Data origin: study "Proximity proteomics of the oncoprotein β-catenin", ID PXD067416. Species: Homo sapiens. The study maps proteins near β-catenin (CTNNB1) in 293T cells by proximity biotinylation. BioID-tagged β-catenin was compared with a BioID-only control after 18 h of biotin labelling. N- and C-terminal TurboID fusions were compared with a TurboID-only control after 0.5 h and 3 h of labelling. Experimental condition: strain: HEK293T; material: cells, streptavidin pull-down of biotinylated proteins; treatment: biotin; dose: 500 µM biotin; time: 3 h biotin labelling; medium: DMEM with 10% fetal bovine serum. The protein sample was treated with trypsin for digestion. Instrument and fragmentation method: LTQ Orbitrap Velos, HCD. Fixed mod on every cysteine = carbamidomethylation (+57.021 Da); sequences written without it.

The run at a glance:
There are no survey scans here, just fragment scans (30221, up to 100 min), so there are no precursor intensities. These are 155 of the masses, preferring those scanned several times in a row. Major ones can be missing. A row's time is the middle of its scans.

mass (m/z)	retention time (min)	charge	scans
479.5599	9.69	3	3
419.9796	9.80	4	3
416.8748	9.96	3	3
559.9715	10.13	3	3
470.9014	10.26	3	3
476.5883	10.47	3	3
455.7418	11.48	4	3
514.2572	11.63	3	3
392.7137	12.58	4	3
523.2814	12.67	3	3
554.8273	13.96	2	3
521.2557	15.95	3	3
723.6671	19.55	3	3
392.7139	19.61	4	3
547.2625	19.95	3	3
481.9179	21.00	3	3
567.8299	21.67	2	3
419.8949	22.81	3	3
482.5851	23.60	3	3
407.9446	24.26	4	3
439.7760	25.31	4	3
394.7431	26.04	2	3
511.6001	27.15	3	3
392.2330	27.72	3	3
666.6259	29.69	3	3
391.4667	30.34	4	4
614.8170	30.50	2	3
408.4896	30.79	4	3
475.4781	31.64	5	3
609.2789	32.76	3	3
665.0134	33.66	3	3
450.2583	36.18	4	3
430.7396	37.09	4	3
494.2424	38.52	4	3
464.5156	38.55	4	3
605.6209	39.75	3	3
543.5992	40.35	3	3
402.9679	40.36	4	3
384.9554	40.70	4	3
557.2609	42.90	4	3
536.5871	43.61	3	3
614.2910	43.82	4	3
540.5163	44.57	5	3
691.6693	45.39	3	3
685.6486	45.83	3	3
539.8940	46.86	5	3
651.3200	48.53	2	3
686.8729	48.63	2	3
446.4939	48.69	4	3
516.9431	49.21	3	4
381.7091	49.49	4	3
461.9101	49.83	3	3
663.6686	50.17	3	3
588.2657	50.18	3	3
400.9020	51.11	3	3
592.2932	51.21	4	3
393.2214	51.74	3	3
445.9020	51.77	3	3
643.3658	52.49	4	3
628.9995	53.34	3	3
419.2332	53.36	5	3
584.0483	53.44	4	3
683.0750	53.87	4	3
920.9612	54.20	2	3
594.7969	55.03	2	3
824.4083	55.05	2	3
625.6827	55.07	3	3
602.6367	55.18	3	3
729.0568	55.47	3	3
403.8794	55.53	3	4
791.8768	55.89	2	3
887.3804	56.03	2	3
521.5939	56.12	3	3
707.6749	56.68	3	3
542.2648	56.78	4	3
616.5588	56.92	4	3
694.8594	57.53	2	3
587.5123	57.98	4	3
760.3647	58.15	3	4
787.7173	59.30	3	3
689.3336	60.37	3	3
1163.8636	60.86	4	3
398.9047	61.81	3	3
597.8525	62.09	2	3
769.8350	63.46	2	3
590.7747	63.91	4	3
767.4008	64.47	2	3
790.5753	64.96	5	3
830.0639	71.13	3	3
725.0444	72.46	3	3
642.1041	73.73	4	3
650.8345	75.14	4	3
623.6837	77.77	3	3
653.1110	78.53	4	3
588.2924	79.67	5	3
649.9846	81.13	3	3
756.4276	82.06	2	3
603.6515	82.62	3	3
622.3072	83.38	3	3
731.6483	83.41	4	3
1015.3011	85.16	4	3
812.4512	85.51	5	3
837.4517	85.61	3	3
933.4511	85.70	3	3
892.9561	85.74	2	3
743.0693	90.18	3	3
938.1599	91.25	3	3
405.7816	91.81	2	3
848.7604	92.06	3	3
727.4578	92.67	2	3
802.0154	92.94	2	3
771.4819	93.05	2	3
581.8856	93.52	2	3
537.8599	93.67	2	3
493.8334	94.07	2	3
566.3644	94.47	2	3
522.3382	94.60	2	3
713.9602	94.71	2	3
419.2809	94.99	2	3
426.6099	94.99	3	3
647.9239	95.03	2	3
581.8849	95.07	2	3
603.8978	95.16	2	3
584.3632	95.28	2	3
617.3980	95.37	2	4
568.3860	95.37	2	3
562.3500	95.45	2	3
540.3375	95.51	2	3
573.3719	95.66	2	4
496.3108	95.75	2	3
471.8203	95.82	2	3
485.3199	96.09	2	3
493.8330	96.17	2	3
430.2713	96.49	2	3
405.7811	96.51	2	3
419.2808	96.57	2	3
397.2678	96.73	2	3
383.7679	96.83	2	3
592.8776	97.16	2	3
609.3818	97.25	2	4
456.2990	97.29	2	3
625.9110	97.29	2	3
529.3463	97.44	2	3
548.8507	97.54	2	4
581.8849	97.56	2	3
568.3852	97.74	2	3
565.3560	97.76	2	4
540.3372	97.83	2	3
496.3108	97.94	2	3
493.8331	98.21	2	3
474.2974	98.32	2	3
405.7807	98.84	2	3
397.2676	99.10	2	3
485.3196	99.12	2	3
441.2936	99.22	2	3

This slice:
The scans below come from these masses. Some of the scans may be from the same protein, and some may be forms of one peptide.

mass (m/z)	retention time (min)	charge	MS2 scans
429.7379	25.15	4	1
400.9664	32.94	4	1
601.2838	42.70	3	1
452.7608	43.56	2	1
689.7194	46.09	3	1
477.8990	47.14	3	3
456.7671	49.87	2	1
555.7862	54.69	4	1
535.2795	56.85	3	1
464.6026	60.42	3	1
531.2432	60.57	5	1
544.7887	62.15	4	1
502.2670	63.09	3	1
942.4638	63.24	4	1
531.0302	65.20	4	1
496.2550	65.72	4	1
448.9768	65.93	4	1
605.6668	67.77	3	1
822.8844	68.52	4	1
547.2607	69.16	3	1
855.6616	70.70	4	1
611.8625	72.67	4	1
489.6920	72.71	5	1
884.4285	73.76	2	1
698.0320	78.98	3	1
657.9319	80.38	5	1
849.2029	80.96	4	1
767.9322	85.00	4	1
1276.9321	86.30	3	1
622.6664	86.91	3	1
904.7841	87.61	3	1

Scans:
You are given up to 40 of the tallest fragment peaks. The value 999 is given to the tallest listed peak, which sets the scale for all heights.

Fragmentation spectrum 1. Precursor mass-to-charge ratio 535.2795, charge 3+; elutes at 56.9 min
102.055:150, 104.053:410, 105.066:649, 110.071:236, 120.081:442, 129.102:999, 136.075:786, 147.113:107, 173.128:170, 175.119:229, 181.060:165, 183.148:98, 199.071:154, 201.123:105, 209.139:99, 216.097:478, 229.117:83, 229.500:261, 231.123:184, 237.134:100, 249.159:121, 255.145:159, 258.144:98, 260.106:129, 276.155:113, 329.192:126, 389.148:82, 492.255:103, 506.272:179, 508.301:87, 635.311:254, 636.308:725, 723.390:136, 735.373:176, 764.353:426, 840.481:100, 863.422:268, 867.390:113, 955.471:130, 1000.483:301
Peptide: SQFLKHVEEFSPR
Estimated probability: 99%
Other possibilities: none found
Protein: DNA replication licensing factor MCM6 (MCM6, Q14566)
Annotation:
| m/z | ion |
|---|---|
| 175.119 | y1 |
| 506.272 | y4 |
| 635.311 | y5 |
| 764.353 | y6 |
| 863.422 | y7 |
| 1000.483 | y8 |
| 216.097 | b2 |
| 840.481 | b7 |
| 255.145 | y2-NH3 |
| 199.071 | b2-NH3 |
| 723.390 | b6-H2O |
| 102.055 | immonium E |
| 110.071 | immonium H |
| 120.081 | immonium F |

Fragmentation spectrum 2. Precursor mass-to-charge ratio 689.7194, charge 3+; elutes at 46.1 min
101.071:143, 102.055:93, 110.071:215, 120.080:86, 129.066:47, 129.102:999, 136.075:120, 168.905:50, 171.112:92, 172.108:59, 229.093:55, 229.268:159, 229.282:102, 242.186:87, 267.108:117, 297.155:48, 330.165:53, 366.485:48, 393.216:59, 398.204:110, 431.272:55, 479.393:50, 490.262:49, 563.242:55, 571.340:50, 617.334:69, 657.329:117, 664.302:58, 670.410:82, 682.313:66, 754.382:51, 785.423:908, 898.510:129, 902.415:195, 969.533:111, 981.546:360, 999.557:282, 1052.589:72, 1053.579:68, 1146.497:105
Peptide: LKSELVANNVTLPAGEQRK
Estimated probability: 99%
Other possibilities: none found
Protein: Lamina-associated polypeptide 2, isoforms beta/gamma (TMPO, P42167)
Annotation:
| m/z | ion |
|---|---|
| 431.272 | y3 |
| 617.334 | y5 |
| 785.423 | y7 |
| 393.216 | y7++ |
| 898.510 | y8 |
| 999.557 | y9 |
| 242.186 | b2 |
| 571.340 | b5 |
| 670.410 | b6 |
| 969.533 | b9 |
| 129.102 | y1-H2O |
| 981.546 | y9-H2O |
| 330.165 | int SEL |
| 101.071 | immonium Q |
| 102.055 | immonium E |

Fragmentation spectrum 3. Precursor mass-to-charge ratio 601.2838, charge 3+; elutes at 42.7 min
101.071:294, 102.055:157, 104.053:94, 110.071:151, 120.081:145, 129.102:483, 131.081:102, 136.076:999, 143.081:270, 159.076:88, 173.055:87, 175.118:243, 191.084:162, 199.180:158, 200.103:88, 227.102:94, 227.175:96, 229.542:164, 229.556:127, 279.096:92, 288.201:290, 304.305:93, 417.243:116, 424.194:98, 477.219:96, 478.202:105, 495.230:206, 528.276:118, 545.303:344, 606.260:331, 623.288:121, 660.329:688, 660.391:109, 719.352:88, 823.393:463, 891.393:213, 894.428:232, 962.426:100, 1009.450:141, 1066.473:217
Peptide: QASHAQLGDAYDQEIR
Estimated probability: 99%
Other possibilities: none found
Protein: Neurofilament medium polypeptide (NEFM, P07197)
Annotation:
| m/z | ion |
|---|---|
| 175.118 | y1 |
| 288.201 | y2 |
| 417.243 | y3 |
| 545.303 | y4 |
| 660.329 | y5 |
| 823.393 | y6 |
| 894.428 | y7 |
| 1009.450 | y8 |
| 1066.473 | y9 |
| 200.103 | b2 |
| 424.194 | b4 |
| 495.230 | b5 |
| 623.288 | b6 |
| 528.276 | y4-NH3 |
| 477.219 | b5-H2O |
| 478.202 | b5-NH3 |
| 606.260 | b6-NH3 |
| 719.352 | b7-NH3 |
| 891.393 | b9-NH3 |
| 962.426 | b10-NH3 |
| 101.071 | a1 |
| 131.081 | int AS-CO |
| 159.076 | int AS |
| 173.055 | int GD |
| 279.096 | int YD |
| 102.055 | immonium E |
| 110.071 | immonium H |
| 136.076 | immonium Y |

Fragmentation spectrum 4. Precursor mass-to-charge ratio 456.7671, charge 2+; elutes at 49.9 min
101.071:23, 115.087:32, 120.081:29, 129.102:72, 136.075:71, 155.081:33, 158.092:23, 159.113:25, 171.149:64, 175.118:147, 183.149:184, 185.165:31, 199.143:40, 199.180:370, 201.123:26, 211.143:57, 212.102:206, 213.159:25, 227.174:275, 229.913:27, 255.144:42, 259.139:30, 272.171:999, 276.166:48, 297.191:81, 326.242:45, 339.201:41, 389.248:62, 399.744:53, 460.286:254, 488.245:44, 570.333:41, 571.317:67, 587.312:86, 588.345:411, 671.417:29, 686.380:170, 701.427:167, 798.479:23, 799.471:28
Peptide: GGPLQALTR
Estimated probability: 99%
Other possibilities: none found
Protein: Lamina-associated polypeptide 2, isoforms beta/gamma (TMPO, P42167)
Annotation:
| m/z | ion |
|---|---|
| 175.118 | y1 |
| 276.166 | y2 |
| 389.248 | y3 |
| 460.286 | y4 |
| 588.345 | y5 |
| 701.427 | y6 |
| 798.479 | y7 |
| 399.744 | y7++ |
| 212.102 | b3 |
| 158.092 | y1-NH3 |
| 259.139 | y2-NH3 |
| 570.333 | y5-H2O |
| 571.317 | y5-NH3 |
| 339.201 | int PLQ |
| 101.071 | immonium Q |
Further peaks fit a co-eluting peptide: LLVVTDPR (2+, m/z 456.78): b2 227.174, y2 272.171, b3 326.242, y4 488.245, y5 587.312, y6 686.380

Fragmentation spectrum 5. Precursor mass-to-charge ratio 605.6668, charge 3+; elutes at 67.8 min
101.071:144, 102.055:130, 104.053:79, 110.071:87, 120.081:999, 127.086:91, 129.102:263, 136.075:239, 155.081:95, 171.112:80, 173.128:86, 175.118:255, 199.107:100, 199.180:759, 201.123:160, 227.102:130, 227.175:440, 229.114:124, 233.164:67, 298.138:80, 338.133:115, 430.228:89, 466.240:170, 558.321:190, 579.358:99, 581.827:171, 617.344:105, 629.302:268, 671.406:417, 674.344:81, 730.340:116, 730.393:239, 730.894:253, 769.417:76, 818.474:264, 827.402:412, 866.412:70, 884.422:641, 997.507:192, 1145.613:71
Peptide: KITSQIFIGPTYYQR
Estimated probability: 99%
Other possibilities: none found
Protein: DNA-directed RNA polymerase II subunit RPB2 (POLR2B, P30876)
Annotation:
| m/z | ion |
|---|---|
| 175.118 | y1 |
| 466.240 | y3 |
| 629.302 | y4 |
| 827.402 | y6 |
| 884.422 | y7 |
| 997.507 | y8 |
| 558.321 | b5 |
| 671.406 | b6 |
| 818.474 | b7 |
| 866.412 | y7-H2O |
| 127.086 | int GP-CO |
| 155.081 | int GP |
| 171.112 | int IG |
| 199.107 | int PT |
| 430.228 | int ITSQ |
| 101.071 | immonium Q |
| 120.081 | immonium F |
| 136.075 | immonium Y |

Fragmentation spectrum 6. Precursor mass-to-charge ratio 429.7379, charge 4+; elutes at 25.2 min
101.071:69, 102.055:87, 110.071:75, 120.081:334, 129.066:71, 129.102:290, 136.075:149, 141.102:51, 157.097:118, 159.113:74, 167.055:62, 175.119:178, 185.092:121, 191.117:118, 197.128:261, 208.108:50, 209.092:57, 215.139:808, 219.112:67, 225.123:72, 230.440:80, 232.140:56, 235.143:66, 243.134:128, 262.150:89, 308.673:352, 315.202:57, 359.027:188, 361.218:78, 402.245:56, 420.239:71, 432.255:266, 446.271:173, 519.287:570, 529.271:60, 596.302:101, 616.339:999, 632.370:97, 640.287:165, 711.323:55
Peptide: RATISSPLELEGTVSR
Estimated probability: 90%
Other possibilities: none found
Protein: BLOC-1-related complex subunit 6 (BORCS6, Q96GS4)
Annotation:
| m/z | ion |
|---|---|
| 175.119 | y1 |
| 262.150 | y2 |
| 361.218 | y3 |
| 519.287 | y5 |
| 616.339 | b6 |
| 308.673 | b6++ |
| 102.055 | immonium E |

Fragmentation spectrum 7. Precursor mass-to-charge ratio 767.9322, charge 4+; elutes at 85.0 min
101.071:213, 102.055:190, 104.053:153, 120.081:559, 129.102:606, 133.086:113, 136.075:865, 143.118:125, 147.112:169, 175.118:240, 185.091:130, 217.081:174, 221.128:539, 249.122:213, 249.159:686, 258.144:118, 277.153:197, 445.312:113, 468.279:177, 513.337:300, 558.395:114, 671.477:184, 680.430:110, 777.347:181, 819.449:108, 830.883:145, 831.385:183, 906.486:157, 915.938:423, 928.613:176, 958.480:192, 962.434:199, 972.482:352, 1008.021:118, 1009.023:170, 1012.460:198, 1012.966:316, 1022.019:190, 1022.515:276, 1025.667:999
Peptide: RAFSEADMERPLQELGLVPSAVLIVAKK with an M+1 precursor
Estimated probability: 90%
Other possibilities: none found
Protein: UBX domain-containing protein 1 (UBXN1, Q04323)
Annotation:
| m/z | ion |
|---|---|
| 147.112 | y1 |
| 445.312 | y4 |
| 558.395 | y5 |
| 671.477 | y6 |
| 928.613 | y9 |
| 1025.667 | y10 |
| 513.337 | y10++ |
| 777.347 | b7 |
| 830.883 | b14++ |
| 915.938 | b16++ |
| 972.482 | b17++ |
| 1022.019 | b18++ |
| 129.102 | y1-H2O |
| 258.144 | int SAV |
| 468.279 | int PSAVL |
| 101.071 | immonium Q |
| 102.055 | immonium E |
| 104.053 | immonium M |
| 120.081 | immonium F |
| 831.385 | b14++ M+1 |
| 1022.515 | b18++ M+1 |

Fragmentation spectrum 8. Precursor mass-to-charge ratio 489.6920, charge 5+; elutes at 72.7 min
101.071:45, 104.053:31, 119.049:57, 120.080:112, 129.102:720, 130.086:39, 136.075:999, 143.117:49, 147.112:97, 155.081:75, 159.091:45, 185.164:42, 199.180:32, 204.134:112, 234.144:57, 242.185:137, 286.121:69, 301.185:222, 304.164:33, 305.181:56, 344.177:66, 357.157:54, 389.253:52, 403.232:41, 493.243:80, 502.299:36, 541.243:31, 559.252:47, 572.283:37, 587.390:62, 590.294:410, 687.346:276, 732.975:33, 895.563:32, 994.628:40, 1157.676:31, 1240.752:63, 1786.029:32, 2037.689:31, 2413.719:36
Peptide: IKFVVKKPELVISYLPPGMASK
Estimated probability: 90%
Other possibilities: none found
Protein: General transcription factor II-I (GTF2I, P78347)
Annotation:
| m/z | ion |
|---|---|
| 147.112 | y1 |
| 234.144 | y2 |
| 305.181 | y3 |
| 493.243 | y5 |
| 590.294 | y6 |
| 687.346 | y7 |
| 344.177 | y7++ |
| 242.185 | b2 |
| 389.253 | b3 |
| 587.390 | b5 |
| 129.102 | y1-H2O |
| 130.086 | y1-NH3 |
| 572.283 | y6-H2O |
| 155.081 | int PG |
| 286.121 | int PGM |
| 357.157 | int PGMA |
| 541.243 | int PPGMAS |
| 104.053 | immonium M |
| 120.080 | immonium F |
| 136.075 | immonium Y |

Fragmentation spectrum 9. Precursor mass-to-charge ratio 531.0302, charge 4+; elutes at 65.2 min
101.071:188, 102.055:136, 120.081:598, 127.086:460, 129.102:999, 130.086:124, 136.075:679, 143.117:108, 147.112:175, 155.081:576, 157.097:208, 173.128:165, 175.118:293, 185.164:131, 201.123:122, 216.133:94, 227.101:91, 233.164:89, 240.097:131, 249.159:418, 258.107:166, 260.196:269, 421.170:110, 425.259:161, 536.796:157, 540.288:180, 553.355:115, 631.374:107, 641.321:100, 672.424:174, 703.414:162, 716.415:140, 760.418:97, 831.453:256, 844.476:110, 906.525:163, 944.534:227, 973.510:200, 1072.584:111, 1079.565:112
Peptide: ISKESEDFIVEQYKHLR
Estimated probability: 99%
Other possibilities: none found
Protein: DNA replication licensing factor MCM6 (MCM6, Q14566)
Annotation:
| m/z | ion |
|---|---|
| 175.118 | y1 |
| 425.259 | y3 |
| 553.355 | y4 |
| 716.415 | y5 |
| 844.476 | y6 |
| 973.510 | y7 |
| 1072.584 | y8 |
| 536.796 | y8++ |
| 201.123 | b2 |
| 173.128 | a2 |
| 421.170 | int EQY |
| 101.071 | immonium Q |
| 102.055 | immonium E |
| 120.081 | immonium F |
| 136.075 | immonium Y |

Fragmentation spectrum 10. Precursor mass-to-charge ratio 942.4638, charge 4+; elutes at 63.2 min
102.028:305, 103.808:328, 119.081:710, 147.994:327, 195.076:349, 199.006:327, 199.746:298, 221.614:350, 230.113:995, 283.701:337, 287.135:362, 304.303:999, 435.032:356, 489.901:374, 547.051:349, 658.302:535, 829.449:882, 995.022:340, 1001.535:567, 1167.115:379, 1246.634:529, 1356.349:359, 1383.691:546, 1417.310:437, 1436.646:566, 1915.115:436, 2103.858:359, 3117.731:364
Peptide: TQGYLESPKESSEPTGSPAPVIQHSSATAPSNGLSVR
Estimated probability: 60%
Other possibilities: none found
Protein: Cyclic AMP-dependent transcription factor ATF-7 (ATF7, P17544), if the peptide is right
Annotation:
| m/z | ion |
|---|---|
| 829.449 | y8 |
| 1001.535 | y10 |
| 1246.634 | y13 |
| 1383.691 | y14 |
| 995.022 | y20++ |
| 230.113 | b2 |
| 287.135 | b3 |
| 1436.646 | b13 |
| 658.302 | int PKESSE |

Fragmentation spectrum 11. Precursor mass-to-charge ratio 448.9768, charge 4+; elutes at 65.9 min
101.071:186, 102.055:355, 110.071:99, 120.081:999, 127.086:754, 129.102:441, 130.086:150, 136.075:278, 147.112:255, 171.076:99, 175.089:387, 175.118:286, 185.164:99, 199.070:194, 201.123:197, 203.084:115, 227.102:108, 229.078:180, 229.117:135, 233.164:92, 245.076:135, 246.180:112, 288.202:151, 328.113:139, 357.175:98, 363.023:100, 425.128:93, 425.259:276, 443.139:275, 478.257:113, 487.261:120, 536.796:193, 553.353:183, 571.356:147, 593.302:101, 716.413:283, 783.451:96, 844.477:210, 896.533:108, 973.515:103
Against scan 9, this peptide measures about 328.21 Da lighter. Recurring here: scan 9's y1, y3, y4, y5, y6, y7 and y8++.
Peptide: ESEDFIVEQYKHLR
Estimated probability: 99%
Other possibilities: none found
Protein: DNA replication licensing factor MCM6 (MCM6, Q14566)
Annotation:
| m/z | ion |
|---|---|
| 175.118 | y1 |
| 288.202 | y2 |
| 425.259 | y3 |
| 553.353 | y4 |
| 716.413 | y5 |
| 844.477 | y6 |
| 973.515 | y7 |
| 487.261 | y7++ |
| 536.796 | y8++ |
| 478.257 | y7-H2O++ |
| 199.070 | b2-H2O |
| 328.113 | b3-H2O |
| 443.139 | b4-H2O |
| 102.055 | a1 |
| 201.123 | int VE-CO |
| 229.117 | int VE |
| 245.076 | int ED |
| 357.175 | int VEQ |
| 101.071 | immonium Q |
| 110.071 | immonium H |
| 120.081 | immonium F |
| 136.075 | immonium Y |

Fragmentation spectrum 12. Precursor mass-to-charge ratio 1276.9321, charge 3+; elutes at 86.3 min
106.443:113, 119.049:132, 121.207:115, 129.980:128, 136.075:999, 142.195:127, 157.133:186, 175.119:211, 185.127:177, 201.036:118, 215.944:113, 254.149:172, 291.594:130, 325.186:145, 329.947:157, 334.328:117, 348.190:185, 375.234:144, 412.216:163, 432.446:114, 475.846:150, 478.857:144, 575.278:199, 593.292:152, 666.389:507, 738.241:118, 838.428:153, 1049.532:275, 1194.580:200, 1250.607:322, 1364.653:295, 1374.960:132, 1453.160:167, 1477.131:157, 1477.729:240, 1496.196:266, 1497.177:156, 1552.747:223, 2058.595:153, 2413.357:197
Peptide: LAYSSAMLSSAESSLDFSQ[Deamidated]SSSLLNGGSGPGGDYKLSR with an M+1 precursor
Estimated probability: 70%
Other possibilities: LAYSSAMLSSAESSLDFSQSSSLLNGGSGPGGDYKLSR with an M+2 precursor (prob. 15%)
Protein: Neurofilament medium polypeptide (NEFM, P07197)
Annotation (best match):
| m/z | ion |
|---|---|
| 175.119 | y1 |
| 375.234 | y3 |
| 666.389 | y5 |
| 838.428 | y7 |
| 1049.532 | y10 |
| 1250.607 | y13 |
| 1364.653 | y14 |
| 1477.729 | y15 |
| 1496.196 | y30++ |
| 1552.747 | y31++ |
| 185.127 | b2 |
| 348.190 | b3 |
| 593.292 | b6 |
| 325.186 | y5-NH3++ |
| 575.278 | b6-H2O |
| 157.133 | a2 |
| 136.075 | immonium Y |

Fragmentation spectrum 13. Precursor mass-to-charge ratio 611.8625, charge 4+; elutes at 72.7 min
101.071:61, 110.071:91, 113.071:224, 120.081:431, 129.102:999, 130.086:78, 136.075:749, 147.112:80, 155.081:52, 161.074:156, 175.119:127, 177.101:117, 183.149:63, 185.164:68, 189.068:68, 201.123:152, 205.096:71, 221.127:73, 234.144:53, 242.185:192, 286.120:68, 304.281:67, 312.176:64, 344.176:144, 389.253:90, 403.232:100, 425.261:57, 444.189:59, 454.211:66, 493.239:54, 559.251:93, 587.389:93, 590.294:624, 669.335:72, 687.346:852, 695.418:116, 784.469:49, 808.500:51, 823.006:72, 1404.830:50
The same neutral mass as scan 8, in a different charge state and at about the same time. Shared peaks include that scan's b3, b5, y1, y2, y5, y6, y7 and y7++.
Peptide: IKFVVKKPELVISYLPPGMASK
Estimated probability: 90%
Other possibilities: none found
Protein: General transcription factor II-I (GTF2I, P78347)
Annotation:
| m/z | ion |
|---|---|
| 147.112 | y1 |
| 234.144 | y2 |
| 493.239 | y5 |
| 590.294 | y6 |
| 687.346 | y7 |
| 344.176 | y7++ |
| 242.185 | b2 |
| 389.253 | b3 |
| 587.389 | b5 |
| 823.006 | b14++ |
| 129.102 | y1-H2O |
| 130.086 | y1-NH3 |
| 669.335 | y7-H2O |
| 155.081 | int PG |
| 161.074 | int GM-CO |
| 189.068 | int GM |
| 201.123 | int IS |
| 286.120 | int PGM |
| 444.189 | int PGMAS |
| 454.211 | int PPGMA |
| 120.081 | immonium F |
| 136.075 | immonium Y |

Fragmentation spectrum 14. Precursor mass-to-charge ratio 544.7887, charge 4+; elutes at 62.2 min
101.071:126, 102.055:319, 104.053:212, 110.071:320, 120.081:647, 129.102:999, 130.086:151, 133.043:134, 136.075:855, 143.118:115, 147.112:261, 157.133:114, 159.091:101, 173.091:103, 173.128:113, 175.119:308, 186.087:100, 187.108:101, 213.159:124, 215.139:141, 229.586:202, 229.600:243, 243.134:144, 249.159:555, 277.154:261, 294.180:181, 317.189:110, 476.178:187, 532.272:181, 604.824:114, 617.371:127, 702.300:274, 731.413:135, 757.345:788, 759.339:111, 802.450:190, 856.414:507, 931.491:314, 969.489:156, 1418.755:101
Peptide: ERVEAGDVIYIEANSGAVKR
Estimated probability: 90%
Other possibilities: none found
Protein: RuvB-like 1 (RUVBL1, Q9Y265)
Annotation:
| m/z | ion |
|---|---|
| 175.119 | y1 |
| 617.371 | y6 |
| 731.413 | y7 |
| 802.450 | y8 |
| 931.491 | y9 |
| 757.345 | b7 |
| 856.414 | b8 |
| 969.489 | b9 |
| 102.055 | a1 |
| 136.075 | immonium Y |

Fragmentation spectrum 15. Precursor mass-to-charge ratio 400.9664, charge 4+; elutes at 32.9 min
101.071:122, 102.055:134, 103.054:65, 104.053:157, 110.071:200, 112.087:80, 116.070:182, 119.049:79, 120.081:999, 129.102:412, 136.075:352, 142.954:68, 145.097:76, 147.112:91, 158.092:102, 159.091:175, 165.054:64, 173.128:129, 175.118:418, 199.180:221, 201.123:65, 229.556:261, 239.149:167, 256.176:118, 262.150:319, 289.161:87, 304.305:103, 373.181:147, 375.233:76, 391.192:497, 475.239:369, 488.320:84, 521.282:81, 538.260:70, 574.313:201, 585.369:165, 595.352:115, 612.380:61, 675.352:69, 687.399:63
Peptide: VRPLEKQDPFESR
Estimated probability: 99%
Other possibilities: none found
Protein: Oxysterol-binding protein-related protein 11 (OSBPL11, Q9BXB4)
Annotation:
| m/z | ion |
|---|---|
| 175.118 | y1 |
| 262.150 | y2 |
| 391.192 | y3 |
| 538.260 | y4 |
| 256.176 | b2 |
| 595.352 | b5 |
| 158.092 | y1-NH3 |
| 373.181 | y3-H2O |
| 239.149 | b2-NH3 |
| 120.081 | b2-NH3++ |
| 101.071 | immonium Q |
| 102.055 | immonium E |
| 112.087 | immonium R-NH3 |

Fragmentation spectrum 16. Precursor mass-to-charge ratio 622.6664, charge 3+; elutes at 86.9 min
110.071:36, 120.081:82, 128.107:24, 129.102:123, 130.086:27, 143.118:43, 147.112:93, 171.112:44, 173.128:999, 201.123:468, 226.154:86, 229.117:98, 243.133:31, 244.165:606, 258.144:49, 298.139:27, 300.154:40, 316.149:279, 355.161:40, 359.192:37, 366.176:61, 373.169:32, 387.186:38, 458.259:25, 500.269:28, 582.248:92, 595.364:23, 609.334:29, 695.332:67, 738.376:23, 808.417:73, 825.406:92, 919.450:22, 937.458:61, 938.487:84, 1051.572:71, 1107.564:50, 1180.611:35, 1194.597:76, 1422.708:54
Peptide: SLDLSGLELLSEHLDPK
Estimated probability: 99%
Other possibilities: none found
Protein: Leucine-rich repeat and WD repeat-containing protein 1 (LRWD1, Q9UFC0)
Annotation:
| m/z | ion |
|---|---|
| 147.112 | y1 |
| 244.165 | y2 |
| 359.192 | y3 |
| 609.334 | y5 |
| 738.376 | y6 |
| 825.406 | y7 |
| 938.487 | y8 |
| 1051.572 | y9 |
| 1180.611 | y10 |
| 201.123 | b2 |
| 316.149 | b3 |
| 129.102 | y1-H2O |
| 130.086 | y1-NH3 |
| 226.154 | y2-H2O |
| 298.139 | b3-H2O |
| 173.128 | a2 |
| 143.118 | int GL-CO |
| 171.112 | int GL |
| 229.117 | int LD |
| 243.133 | int LE |
| 258.144 | int LSG |
| 300.154 | int GLE |
| 366.176 | int HLD |
| 373.169 | int DLSG |
| 387.186 | int SGLE |
| 110.071 | immonium H |

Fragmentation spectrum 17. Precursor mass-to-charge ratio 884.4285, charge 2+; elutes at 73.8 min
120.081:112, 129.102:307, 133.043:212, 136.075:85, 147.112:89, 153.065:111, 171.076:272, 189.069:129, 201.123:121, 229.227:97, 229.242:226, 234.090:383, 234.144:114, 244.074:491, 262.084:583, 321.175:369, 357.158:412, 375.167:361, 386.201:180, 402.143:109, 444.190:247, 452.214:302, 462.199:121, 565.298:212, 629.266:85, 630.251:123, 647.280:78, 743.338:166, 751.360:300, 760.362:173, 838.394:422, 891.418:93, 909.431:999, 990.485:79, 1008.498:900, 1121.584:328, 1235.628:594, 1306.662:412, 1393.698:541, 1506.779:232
Peptide: CTLSANLVASGELMSSK
Estimated probability: 90%
Other possibilities: none found
Protein: U5 small nuclear ribonucleoprotein 200 kDa helicase (SNRNP200, O75643)
Annotation:
| m/z | ion |
|---|---|
| 147.112 | y1 |
| 234.144 | y2 |
| 321.175 | y3 |
| 452.214 | y4 |
| 565.298 | y5 |
| 751.360 | y7 |
| 838.394 | y8 |
| 909.431 | y9 |
| 1008.498 | y10 |
| 1121.584 | y11 |
| 1235.628 | y12 |
| 1306.662 | y13 |
| 1393.698 | y14 |
| 1506.779 | y15 |
| 262.084 | b2 |
| 375.167 | b3 |
| 462.199 | b4 |
| 647.280 | b6 |
| 760.362 | b7 |
| 129.102 | y1-H2O |
| 891.418 | y9-H2O |
| 990.485 | y10-H2O |
| 244.074 | b2-H2O |
| 357.158 | b3-H2O |
| 444.190 | b4-H2O |
| 629.266 | b6-H2O |
| 630.251 | b6-NH3 |
| 743.338 | b7-NH3 |
| 133.043 | a1 |
| 234.090 | a2 |
| 201.123 | int LS |
| 386.201 | int LSAN |

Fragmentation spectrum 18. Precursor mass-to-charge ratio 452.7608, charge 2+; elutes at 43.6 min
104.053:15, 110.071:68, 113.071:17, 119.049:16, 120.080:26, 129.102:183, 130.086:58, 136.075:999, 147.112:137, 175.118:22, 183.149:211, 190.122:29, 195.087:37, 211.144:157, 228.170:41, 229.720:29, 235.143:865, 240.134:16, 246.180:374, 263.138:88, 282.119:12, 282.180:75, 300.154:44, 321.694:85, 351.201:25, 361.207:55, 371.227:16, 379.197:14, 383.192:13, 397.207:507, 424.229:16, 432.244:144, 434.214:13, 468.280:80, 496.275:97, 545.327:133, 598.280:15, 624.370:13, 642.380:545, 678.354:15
Peptide: YVPLADVK
Estimated probability: 99%
Other possibilities: none found
Protein: Lamina-associated polypeptide 2, isoforms beta/gamma (TMPO, P42167)
Annotation:
| m/z | ion |
|---|---|
| 147.112 | y1 |
| 246.180 | y2 |
| 361.207 | y3 |
| 432.244 | y4 |
| 545.327 | y5 |
| 642.380 | y6 |
| 321.694 | y6++ |
| 371.227 | y7++ |
| 263.138 | b2 |
| 129.102 | y1-H2O |
| 130.086 | y1-NH3 |
| 228.170 | y2-H2O |
| 624.370 | y6-H2O |
| 235.143 | a2 |
| 183.149 | int PL-CO |
| 211.144 | int PL |
| 282.180 | int PLA |
| 300.154 | int LAD |
| 397.207 | int PLAD |
| 496.275 | int PLADV |
| 136.075 | immonium Y |

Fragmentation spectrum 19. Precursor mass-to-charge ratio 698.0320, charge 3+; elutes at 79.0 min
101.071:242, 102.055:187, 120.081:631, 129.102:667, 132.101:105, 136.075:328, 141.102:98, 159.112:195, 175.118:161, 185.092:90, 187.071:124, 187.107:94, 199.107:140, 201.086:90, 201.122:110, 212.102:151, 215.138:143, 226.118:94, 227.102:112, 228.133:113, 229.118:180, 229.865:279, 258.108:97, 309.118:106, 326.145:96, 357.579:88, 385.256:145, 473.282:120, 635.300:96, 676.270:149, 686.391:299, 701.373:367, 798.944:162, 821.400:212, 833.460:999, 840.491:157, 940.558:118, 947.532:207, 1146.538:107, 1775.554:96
Peptide: SVKEYVDPNNIFGNRNLL
Estimated probability: 90%
Other possibilities: none found
Protein: Alkyldihydroxyacetonephosphate synthase, peroxisomal (AGPS, O00116)
Annotation:
| m/z | ion |
|---|---|
| 132.101 | y1 |
| 686.391 | y6 |
| 833.460 | y7 |
| 187.107 | b2 |
| 821.400 | b7 |
| 1146.538 | b10 |
| 159.112 | a2 |
| 326.145 | int PNN |
| 102.055 | immonium E |
| 120.081 | immonium F |
| 136.075 | immonium Y |

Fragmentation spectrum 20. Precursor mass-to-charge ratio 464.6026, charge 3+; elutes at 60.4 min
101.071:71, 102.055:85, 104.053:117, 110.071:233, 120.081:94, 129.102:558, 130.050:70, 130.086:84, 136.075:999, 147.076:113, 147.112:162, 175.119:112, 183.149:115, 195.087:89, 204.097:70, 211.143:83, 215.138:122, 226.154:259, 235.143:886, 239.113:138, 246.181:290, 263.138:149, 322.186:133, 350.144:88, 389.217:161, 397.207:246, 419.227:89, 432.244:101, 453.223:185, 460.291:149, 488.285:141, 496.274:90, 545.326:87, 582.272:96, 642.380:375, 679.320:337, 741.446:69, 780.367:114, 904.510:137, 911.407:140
Relative to scan 18, the neutral mass is about 487.28 Da heavier. Recurring here: scan 18's b2, y1, y2, y4, y5 and y6.
Peptide: YVPKYVPLADVK
Estimated probability: 99%
Other possibilities: none found
Protein: Lamina-associated polypeptide 2, isoforms beta/gamma (TMPO, P42167)
Annotation:
| m/z | ion |
|---|---|
| 147.112 | y1 |
| 246.181 | y2 |
| 432.244 | y4 |
| 545.326 | y5 |
| 642.380 | y6 |
| 741.446 | y7 |
| 904.510 | y8 |
| 263.138 | b2 |
| 488.285 | b4 |
| 129.102 | y1-H2O |
| 130.086 | y1-NH3 |
| 235.143 | a2 |
| 460.291 | a4 |
| 183.149 | int PL-CO |
| 211.143 | int PL |
| 226.154 | int PK |
| 389.217 | int PKY |
| 397.207 | int PLAD |
| 496.274 | int PLADV |
| 136.075 | immonium Y |
Further peaks fit a co-eluting peptide: LETHMTPEMFR (3+, m/z 464.55): y1 175.119, y2 322.186, y3 453.223, y4 582.272, y5 679.320, y6 780.367, y7 911.407

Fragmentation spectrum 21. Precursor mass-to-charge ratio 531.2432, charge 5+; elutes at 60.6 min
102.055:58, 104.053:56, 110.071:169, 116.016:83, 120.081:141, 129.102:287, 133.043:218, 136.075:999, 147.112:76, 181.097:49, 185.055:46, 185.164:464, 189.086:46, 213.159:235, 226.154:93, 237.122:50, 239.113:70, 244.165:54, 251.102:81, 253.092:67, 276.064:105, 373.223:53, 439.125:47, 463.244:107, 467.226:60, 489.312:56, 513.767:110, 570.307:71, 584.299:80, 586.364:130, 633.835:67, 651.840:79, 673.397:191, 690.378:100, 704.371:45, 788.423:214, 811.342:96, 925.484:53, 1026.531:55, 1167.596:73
Peptide: PKFYCDYCDTYLTHDSPSVRK
Estimated probability: 99%
Other possibilities: none found
Protein: U1 small nuclear ribonucleoprotein C (SNRPC, P09234)
Annotation:
| m/z | ion |
|---|---|
| 147.112 | y1 |
| 489.312 | y4 |
| 586.364 | y5 |
| 673.397 | y6 |
| 788.423 | y7 |
| 925.484 | y8 |
| 463.244 | y8++ |
| 1026.531 | y9 |
| 513.767 | y9++ |
| 570.307 | y10++ |
| 651.840 | y11++ |
| 226.154 | b2 |
| 373.223 | b3 |
| 811.342 | b6 |
| 129.102 | y1-H2O |
| 239.113 | int TH |
| 253.092 | int HD |
| 276.064 | int CD |
| 439.125 | int YCD |
| 467.226 | int LTHD |
| 110.071 | immonium H |
| 120.081 | immonium F |
| 133.043 | immonium C(cam) |
| 136.075 | immonium Y |

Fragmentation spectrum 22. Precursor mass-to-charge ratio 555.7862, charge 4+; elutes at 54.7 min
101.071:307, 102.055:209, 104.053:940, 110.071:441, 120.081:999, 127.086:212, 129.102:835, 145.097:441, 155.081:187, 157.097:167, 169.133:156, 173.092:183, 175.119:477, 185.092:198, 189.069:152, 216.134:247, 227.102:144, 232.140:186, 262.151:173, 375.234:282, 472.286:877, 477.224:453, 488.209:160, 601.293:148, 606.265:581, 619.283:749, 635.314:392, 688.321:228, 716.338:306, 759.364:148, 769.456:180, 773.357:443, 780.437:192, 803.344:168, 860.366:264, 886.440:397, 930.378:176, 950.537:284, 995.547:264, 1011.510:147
Peptide: TASKNSAADLEHPEPSLPLSR
Estimated probability: 90%
Other possibilities: none found
Protein: Msx2-interacting protein (SPEN, Q96T58)
Annotation:
| m/z | ion |
|---|---|
| 175.119 | y1 |
| 262.151 | y2 |
| 375.234 | y3 |
| 472.286 | y4 |
| 769.456 | y7 |
| 995.547 | y9 |
| 173.092 | b2 |
| 155.081 | b2-H2O |
| 145.097 | a2 |
| 102.055 | immonium E |
| 110.071 | immonium H |
Further peaks fit a co-eluting peptide: VGERQPLLGPPESMR (3+, m/z 555.96): b2 157.097, y5 619.283, y6 716.338, y7 773.357, b7 780.437, y8 886.440, b9 950.537

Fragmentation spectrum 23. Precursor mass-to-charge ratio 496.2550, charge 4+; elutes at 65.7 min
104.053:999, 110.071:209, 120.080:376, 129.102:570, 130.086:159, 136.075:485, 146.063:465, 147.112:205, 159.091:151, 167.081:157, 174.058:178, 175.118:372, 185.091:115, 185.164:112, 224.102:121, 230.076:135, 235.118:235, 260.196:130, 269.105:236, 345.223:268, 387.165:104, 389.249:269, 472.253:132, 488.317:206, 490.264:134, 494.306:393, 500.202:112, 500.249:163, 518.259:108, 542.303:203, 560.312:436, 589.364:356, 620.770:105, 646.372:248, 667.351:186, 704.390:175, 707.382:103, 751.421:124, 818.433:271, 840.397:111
Peptide: YGPSLMPGGNKEAWPHIK
Estimated probability: 90%
Other possibilities: none found
Protein: 6-phosphogluconate dehydrogenase, decarboxylating (PGD, P52209)
Annotation:
| m/z | ion |
|---|---|
| 147.112 | y1 |
| 260.196 | y2 |
| 494.306 | y4 |
| 751.421 | y6 |
| 667.351 | y12++ |
| 518.259 | b5 |
| 129.102 | y1-H2O |
| 130.086 | y1-NH3 |
| 387.165 | b4-H2O |
| 500.249 | b5-H2O |
| 490.264 | a5 |
| 104.053 | immonium M |
| 110.071 | immonium H |
| 136.075 | immonium Y |
| 159.091 | immonium W |

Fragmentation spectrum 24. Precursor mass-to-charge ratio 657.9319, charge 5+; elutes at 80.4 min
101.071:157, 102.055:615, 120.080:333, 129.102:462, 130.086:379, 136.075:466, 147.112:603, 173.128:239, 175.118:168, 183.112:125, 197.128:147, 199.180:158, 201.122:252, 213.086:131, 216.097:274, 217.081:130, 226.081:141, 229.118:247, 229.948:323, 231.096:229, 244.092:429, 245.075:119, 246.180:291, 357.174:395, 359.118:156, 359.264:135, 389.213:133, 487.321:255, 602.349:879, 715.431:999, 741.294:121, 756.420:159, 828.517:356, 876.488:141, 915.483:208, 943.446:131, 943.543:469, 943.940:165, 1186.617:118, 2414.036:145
Peptide: TDKPRQEDKDDLDVTELTNEDLLDQLVK
Estimated probability: 90%
Other possibilities: none found
Protein: Lamina-associated polypeptide 2, isoforms beta/gamma (TMPO, P42167)
Annotation:
| m/z | ion |
|---|---|
| 147.112 | y1 |
| 246.180 | y2 |
| 359.264 | y3 |
| 487.321 | y4 |
| 602.349 | y5 |
| 715.431 | y6 |
| 828.517 | y7 |
| 943.543 | y8 |
| 1186.617 | y10 |
| 217.081 | b2 |
| 943.446 | b16++ |
| 129.102 | y1-H2O |
| 130.086 | y1-NH3 |
| 173.128 | int VT-CO |
| 183.112 | int VT-H2O |
| 201.122 | int VT |
| 213.086 | int TE-H2O |
| 216.097 | int TN |
| 226.081 | int NE-H2O |
| 229.118 | int DL |
| 231.096 | int TE |
| 244.092 | int NE |
| 245.075 | int ED |
| 357.174 | int LDQ |
| 359.118 | int NED |
| 101.071 | immonium Q |
| 102.055 | immonium E |
| 943.940 | b16++ M+1 |

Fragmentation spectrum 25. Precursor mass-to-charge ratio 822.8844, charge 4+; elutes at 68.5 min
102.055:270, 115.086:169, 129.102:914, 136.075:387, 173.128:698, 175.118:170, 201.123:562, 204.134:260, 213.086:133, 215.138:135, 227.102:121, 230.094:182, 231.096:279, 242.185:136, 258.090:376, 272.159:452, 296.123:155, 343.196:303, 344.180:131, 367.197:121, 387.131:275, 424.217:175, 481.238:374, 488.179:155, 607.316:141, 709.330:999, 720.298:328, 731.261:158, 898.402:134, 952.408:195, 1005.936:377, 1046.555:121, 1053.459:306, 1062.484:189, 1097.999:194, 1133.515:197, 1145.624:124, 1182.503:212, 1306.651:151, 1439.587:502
Peptide: IKETKEVYEGEVTELTPCETENPMGGYGK
Estimated probability: 90%
Other possibilities: none found
Protein: RuvB-like 1 (RUVBL1, Q9Y265)
Annotation:
| m/z | ion |
|---|---|
| 204.134 | y2 |
| 367.197 | y3 |
| 424.217 | y4 |
| 481.238 | y5 |
| 709.330 | y7 |
| 952.408 | y9 |
| 1053.459 | y10 |
| 1182.503 | y11 |
| 1439.587 | y13 |
| 720.298 | y13++ |
| 242.185 | b2 |
| 1306.651 | b11 |
| 129.102 | y1-H2O |
| 344.180 | int TEL |
| 387.131 | int PCE |
| 488.179 | int TPCE |
| 731.261 | int PCETEN |
| 102.055 | immonium E |
| 136.075 | immonium Y |

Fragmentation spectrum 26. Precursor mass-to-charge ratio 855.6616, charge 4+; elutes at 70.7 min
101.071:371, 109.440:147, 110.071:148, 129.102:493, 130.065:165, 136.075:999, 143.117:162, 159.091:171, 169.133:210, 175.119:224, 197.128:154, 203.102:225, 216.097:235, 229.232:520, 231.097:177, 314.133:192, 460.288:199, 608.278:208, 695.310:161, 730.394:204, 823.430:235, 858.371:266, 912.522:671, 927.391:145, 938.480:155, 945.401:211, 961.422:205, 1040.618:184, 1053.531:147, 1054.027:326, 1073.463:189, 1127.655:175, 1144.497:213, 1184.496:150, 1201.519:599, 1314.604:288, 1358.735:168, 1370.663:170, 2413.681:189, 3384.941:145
Peptide: VEHNQSYSQAGITETEWTSGSSKGGPLQALTR
Estimated probability: 90%
Other possibilities: none found
Protein: Lamina-associated polypeptide 2, isoforms beta/gamma (TMPO, P42167)
Annotation:
| m/z | ion |
|---|---|
| 175.119 | y1 |
| 460.288 | y4 |
| 912.522 | y9 |
| 1040.618 | y10 |
| 1127.655 | y11 |
| 1358.735 | y14 |
| 730.394 | y15++ |
| 823.430 | y16++ |
| 938.480 | y18++ |
| 1053.531 | y20++ |
| 608.278 | b5 |
| 695.310 | b6 |
| 858.371 | b7 |
| 945.401 | b8 |
| 1073.463 | b9 |
| 1144.497 | b10 |
| 1201.519 | b11 |
| 1314.604 | b12 |
| 927.391 | b8-H2O |
| 1184.496 | b11-NH3 |
| 203.102 | int TE-CO |
| 216.097 | int QS |
| 231.097 | int TE |
| 101.071 | immonium Q |
| 110.071 | immonium H |
| 136.075 | immonium Y |
| 159.091 | immonium W |
| 1054.027 | y20++ M+1 |

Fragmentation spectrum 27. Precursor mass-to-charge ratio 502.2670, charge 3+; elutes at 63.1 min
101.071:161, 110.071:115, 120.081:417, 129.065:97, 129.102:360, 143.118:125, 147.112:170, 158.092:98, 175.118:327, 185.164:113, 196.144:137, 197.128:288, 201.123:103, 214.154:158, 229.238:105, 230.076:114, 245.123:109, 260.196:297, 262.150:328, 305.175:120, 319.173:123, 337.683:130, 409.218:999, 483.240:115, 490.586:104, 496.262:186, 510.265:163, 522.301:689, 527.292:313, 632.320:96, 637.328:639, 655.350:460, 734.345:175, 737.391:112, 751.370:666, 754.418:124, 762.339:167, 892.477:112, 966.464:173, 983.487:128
Peptide: QLREQVNDLFSR
Estimated probability: 99%
Other possibilities: none found
Protein: General transcription factor II-I (GTF2I, P78347) (or a close relative)
Annotation:
| m/z | ion |
|---|---|
| 175.118 | y1 |
| 262.150 | y2 |
| 409.218 | y3 |
| 522.301 | y4 |
| 637.328 | y5 |
| 751.370 | y6 |
| 632.320 | y10++ |
| 527.292 | b4 |
| 655.350 | b5 |
| 754.418 | b6 |
| 983.487 | b8 |
| 158.092 | y1-NH3 |
| 245.123 | y2-NH3 |
| 734.345 | y6-NH3 |
| 510.265 | b4-NH3 |
| 737.391 | b6-NH3 |
| 966.464 | b8-NH3 |
| 483.240 | b8-H2O++ |
| 101.071 | a1 |
| 214.154 | a2 |
| 496.262 | parent-H2O+++ |
| 230.076 | int ND |
| 120.081 | immonium F |

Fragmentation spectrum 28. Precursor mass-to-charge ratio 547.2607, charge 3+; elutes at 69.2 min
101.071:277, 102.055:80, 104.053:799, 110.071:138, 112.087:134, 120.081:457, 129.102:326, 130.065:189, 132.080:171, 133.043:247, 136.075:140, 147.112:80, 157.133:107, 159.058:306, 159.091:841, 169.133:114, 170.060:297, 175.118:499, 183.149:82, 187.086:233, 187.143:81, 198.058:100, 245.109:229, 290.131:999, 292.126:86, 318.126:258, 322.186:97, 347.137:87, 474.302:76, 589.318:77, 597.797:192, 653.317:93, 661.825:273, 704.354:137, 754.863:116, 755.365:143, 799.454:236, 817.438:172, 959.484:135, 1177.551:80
Peptide: MWQSMCPLRQFR
Estimated probability: 90%
Other possibilities: none found
Protein: U5 small nuclear ribonucleoprotein 200 kDa helicase (SNRNP200, O75643)
Annotation:
| m/z | ion |
|---|---|
| 175.118 | y1 |
| 322.186 | y2 |
| 597.797 | y9++ |
| 661.825 | y10++ |
| 754.863 | y11++ |
| 318.126 | b2 |
| 589.318 | y4-NH3 |
| 799.454 | y6-NH3 |
| 959.484 | y7-NH3 |
| 1177.551 | y9-NH3 |
| 653.317 | y10-NH3++ |
| 290.131 | a2 |
| 347.137 | int QSM |
| 101.071 | immonium Q |
| 104.053 | immonium M |
| 112.087 | immonium R-NH3 |
| 120.081 | immonium F |
| 133.043 | immonium C(cam) |
| 159.091 | immonium W |
| 755.365 | y11++ M+1 |

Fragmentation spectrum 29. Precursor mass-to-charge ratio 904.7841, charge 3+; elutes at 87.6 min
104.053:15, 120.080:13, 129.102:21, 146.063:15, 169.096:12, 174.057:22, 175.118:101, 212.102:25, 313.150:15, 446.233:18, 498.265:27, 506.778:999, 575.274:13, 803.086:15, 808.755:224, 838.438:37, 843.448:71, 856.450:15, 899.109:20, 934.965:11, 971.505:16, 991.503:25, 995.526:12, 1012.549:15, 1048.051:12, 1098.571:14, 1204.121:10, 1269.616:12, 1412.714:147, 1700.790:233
Peptide: [Acetyl]-MDPNTIIEALRGTMDPALREAAER
Estimated probability: 90%
Other possibilities: none found
Protein: Importin-7 (IPO7, O95373)
Annotation:
| m/z | ion |
|---|---|
| 175.118 | y1 |
| 446.233 | y4 |
| 575.274 | y5 |
| 1012.549 | y9 |
| 506.778 | y9++ |
| 808.755 | y22+++ |
| 174.057 | b1 |
| 1700.790 | b15 |
| 1269.616 | b23++ |
| 995.526 | y9-NH3 |
| 498.265 | y9-NH3++ |
| 1048.051 | y19-NH3++ |
| 1098.571 | y20-NH3++ |
| 1204.121 | y22-NH3++ |
| 146.063 | a1 |
| 899.109 | parent-NH3+++ |
| 169.096 | int PA |
| 212.102 | int PN |
| 313.150 | int PNT |
| 104.053 | immonium M |

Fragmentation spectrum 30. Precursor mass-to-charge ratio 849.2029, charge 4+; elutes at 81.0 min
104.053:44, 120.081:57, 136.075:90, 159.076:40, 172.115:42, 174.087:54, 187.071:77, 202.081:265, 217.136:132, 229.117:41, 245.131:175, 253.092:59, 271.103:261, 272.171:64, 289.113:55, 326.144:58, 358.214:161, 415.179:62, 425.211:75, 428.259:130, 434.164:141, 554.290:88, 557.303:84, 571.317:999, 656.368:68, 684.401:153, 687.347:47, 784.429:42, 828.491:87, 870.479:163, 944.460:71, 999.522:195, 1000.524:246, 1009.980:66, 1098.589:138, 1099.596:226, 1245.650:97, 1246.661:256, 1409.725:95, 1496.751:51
Peptide: MLLLPSAADGRGTAITHALTSASTLCQVEPVGR
Estimated probability: 90%
Other possibilities: none found
Protein: DnaJ homolog subfamily C member 2 (DNAJC2, Q99543)
Annotation:
| m/z | ion |
|---|---|
| 428.259 | y4 |
| 557.303 | y5 |
| 656.368 | y6 |
| 784.429 | y7 |
| 944.460 | y8 |
| 245.131 | b2 |
| 358.214 | b3 |
| 217.136 | a2 |
| 104.053 | immonium M |
Further peaks fit a co-eluting peptide: NSSYFVEWIPNNVK (2+, m/z 848.92): b2 202.081, b3 289.113, y5 571.317, y6 684.401, y7 870.479, y8 999.522, y9 1098.589

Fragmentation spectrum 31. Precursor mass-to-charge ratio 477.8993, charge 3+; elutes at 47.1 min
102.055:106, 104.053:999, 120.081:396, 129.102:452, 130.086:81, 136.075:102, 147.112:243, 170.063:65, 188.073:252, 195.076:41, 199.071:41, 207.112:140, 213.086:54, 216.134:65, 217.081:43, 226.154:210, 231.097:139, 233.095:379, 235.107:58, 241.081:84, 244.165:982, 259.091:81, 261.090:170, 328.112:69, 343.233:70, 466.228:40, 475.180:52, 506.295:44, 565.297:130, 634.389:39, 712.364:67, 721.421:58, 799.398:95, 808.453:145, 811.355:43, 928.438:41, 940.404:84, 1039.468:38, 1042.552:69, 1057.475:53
Peptide: MEESFSSKYVPK
Estimated probability: 99%
Other possibilities: none found
Protein: Lamina-associated polypeptide 2, isoforms beta/gamma (TMPO, P42167)
Annotation:
| m/z | ion |
|---|---|
| 147.112 | y1 |
| 244.165 | y2 |
| 343.233 | y3 |
| 506.295 | y4 |
| 634.389 | y5 |
| 721.421 | y6 |
| 808.453 | y7 |
| 1042.552 | y9 |
| 261.090 | b2 |
| 129.102 | y1-H2O |
| 130.086 | y1-NH3 |
| 226.154 | y2-H2O |
| 233.095 | a2 |
| 199.071 | int ES-H2O |
| 207.112 | int SF-CO |
| 216.134 | int SK |
| 217.081 | int ES |
| 231.097 | int EE-CO |
| 235.107 | int SF |
| 241.081 | int EE-H2O |
| 259.091 | int EE |
| 466.228 | int SSKY |
| 102.055 | immonium E |
| 104.053 | immonium M |
| 120.081 | immonium F |
| 136.075 | immonium Y |

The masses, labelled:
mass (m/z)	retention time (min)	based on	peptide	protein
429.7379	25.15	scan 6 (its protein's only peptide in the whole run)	RATISSPLELEGTVSR	BORCS6 (rests on one peptide)
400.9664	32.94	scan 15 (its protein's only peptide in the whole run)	VRPLEKQDPFESR	OSBPL11 (rests on one peptide)
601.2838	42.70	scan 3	QASHAQLGDAYDQEIR	NEFM
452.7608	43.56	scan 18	YVPLADVK	TMPO
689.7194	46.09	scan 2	LKSELVANNVTLPAGEQRK	TMPO
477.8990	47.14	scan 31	MEESFSSKYVPK	TMPO
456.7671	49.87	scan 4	GGPLQALTR	TMPO
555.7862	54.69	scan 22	TASKNSAADLEHPEPSLPLSR	SPEN
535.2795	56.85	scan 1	SQFLKHVEEFSPR	MCM6
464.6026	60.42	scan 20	YVPKYVPLADVK	TMPO
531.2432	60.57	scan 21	PKFYCDYCDTYLTHDSPSVRK	SNRPC
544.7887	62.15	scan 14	ERVEAGDVIYIEANSGAVKR	RUVBL1
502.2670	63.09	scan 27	QLREQVNDLFSR	GTF2I (or a close relative)
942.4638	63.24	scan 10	TQGYLESPKESSEPTGSPAPVIQHSSATAPSNGLSVR (uncertain)	ATF7, if the peptide is right
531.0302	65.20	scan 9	ISKESEDFIVEQYKHLR	MCM6
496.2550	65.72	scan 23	YGPSLMPGGNKEAWPHIK	PGD
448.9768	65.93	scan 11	ESEDFIVEQYKHLR	MCM6
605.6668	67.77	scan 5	KITSQIFIGPTYYQR	POLR2B
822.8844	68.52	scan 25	IKETKEVYEGEVTELTPCETENPMGGYGK	RUVBL1
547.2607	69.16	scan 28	MWQSMCPLRQFR	SNRNP200
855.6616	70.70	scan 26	VEHNQSYSQAGITETEWTSGSSKGGPLQALTR	TMPO
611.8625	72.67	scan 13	IKFVVKKPELVISYLPPGMASK	GTF2I
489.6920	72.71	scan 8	IKFVVKKPELVISYLPPGMASK	GTF2I
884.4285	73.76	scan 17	CTLSANLVASGELMSSK	SNRNP200
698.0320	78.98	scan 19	SVKEYVDPNNIFGNRNLL	AGPS
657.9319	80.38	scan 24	TDKPRQEDKDDLDVTELTNEDLLDQLVK	TMPO
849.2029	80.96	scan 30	MLLLPSAADGRGTAITHALTSASTLCQVEPVGR	DNAJC2
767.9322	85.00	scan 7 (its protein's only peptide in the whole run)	RAFSEADMERPLQELGLVPSAVLIVAKK with an M+1 precursor	UBXN1 (rests on one peptide)
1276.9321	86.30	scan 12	LAYSSAMLSSAESSLDFSQ[Deamidated]SSSLLNGGSGPGGDYKLSR with an M+1 precursor (uncertain)	NEFM
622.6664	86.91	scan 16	SLDLSGLELLSEHLDPK	LRWD1
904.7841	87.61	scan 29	[Acetyl]-MDPNTIIEALRGTMDPALREAAER	IPO7

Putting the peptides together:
- Scans 1, 9 and 11: 3 peptides of DNA replication licensing factor MCM6 (MCM6, Q14566). These scans cover residues 403-415 and 586-602 of its 821 residues.
- Scans 2, 4, 18, 20, 24, 26 and 31: 7 peptides of Lamina-associated polypeptide 2, isoforms beta/gamma (TMPO, P42167). These scans cover residues 16-34, 99-126, 217-248 and 382-401 of its 454 residues.
- Scans 3 and 12: 2 peptides of Neurofilament medium polypeptide (NEFM, P07197). These scans cover residues 61-98 and 140-155 of its 916 residues.
- Scans 8, 13 and 27: 2 peptides of General transcription factor II-I (GTF2I, P78347). These scans cover residues 639-660 and 867-878 of its 998 residues. 1 of the peptides could also come from a close relative.
- Scans 14 and 25: 2 peptides of RuvB-like 1 (RUVBL1, Q9Y265). These scans cover residues 124-152 and 183-202 of its 456 residues.
- Scans 17 and 28: 2 peptides of U5 small nuclear ribonucleoprotein 200 kDa helicase (SNRNP200, O75643). These scans cover residues 238-254 and 1122-1133 of its 2136 residues.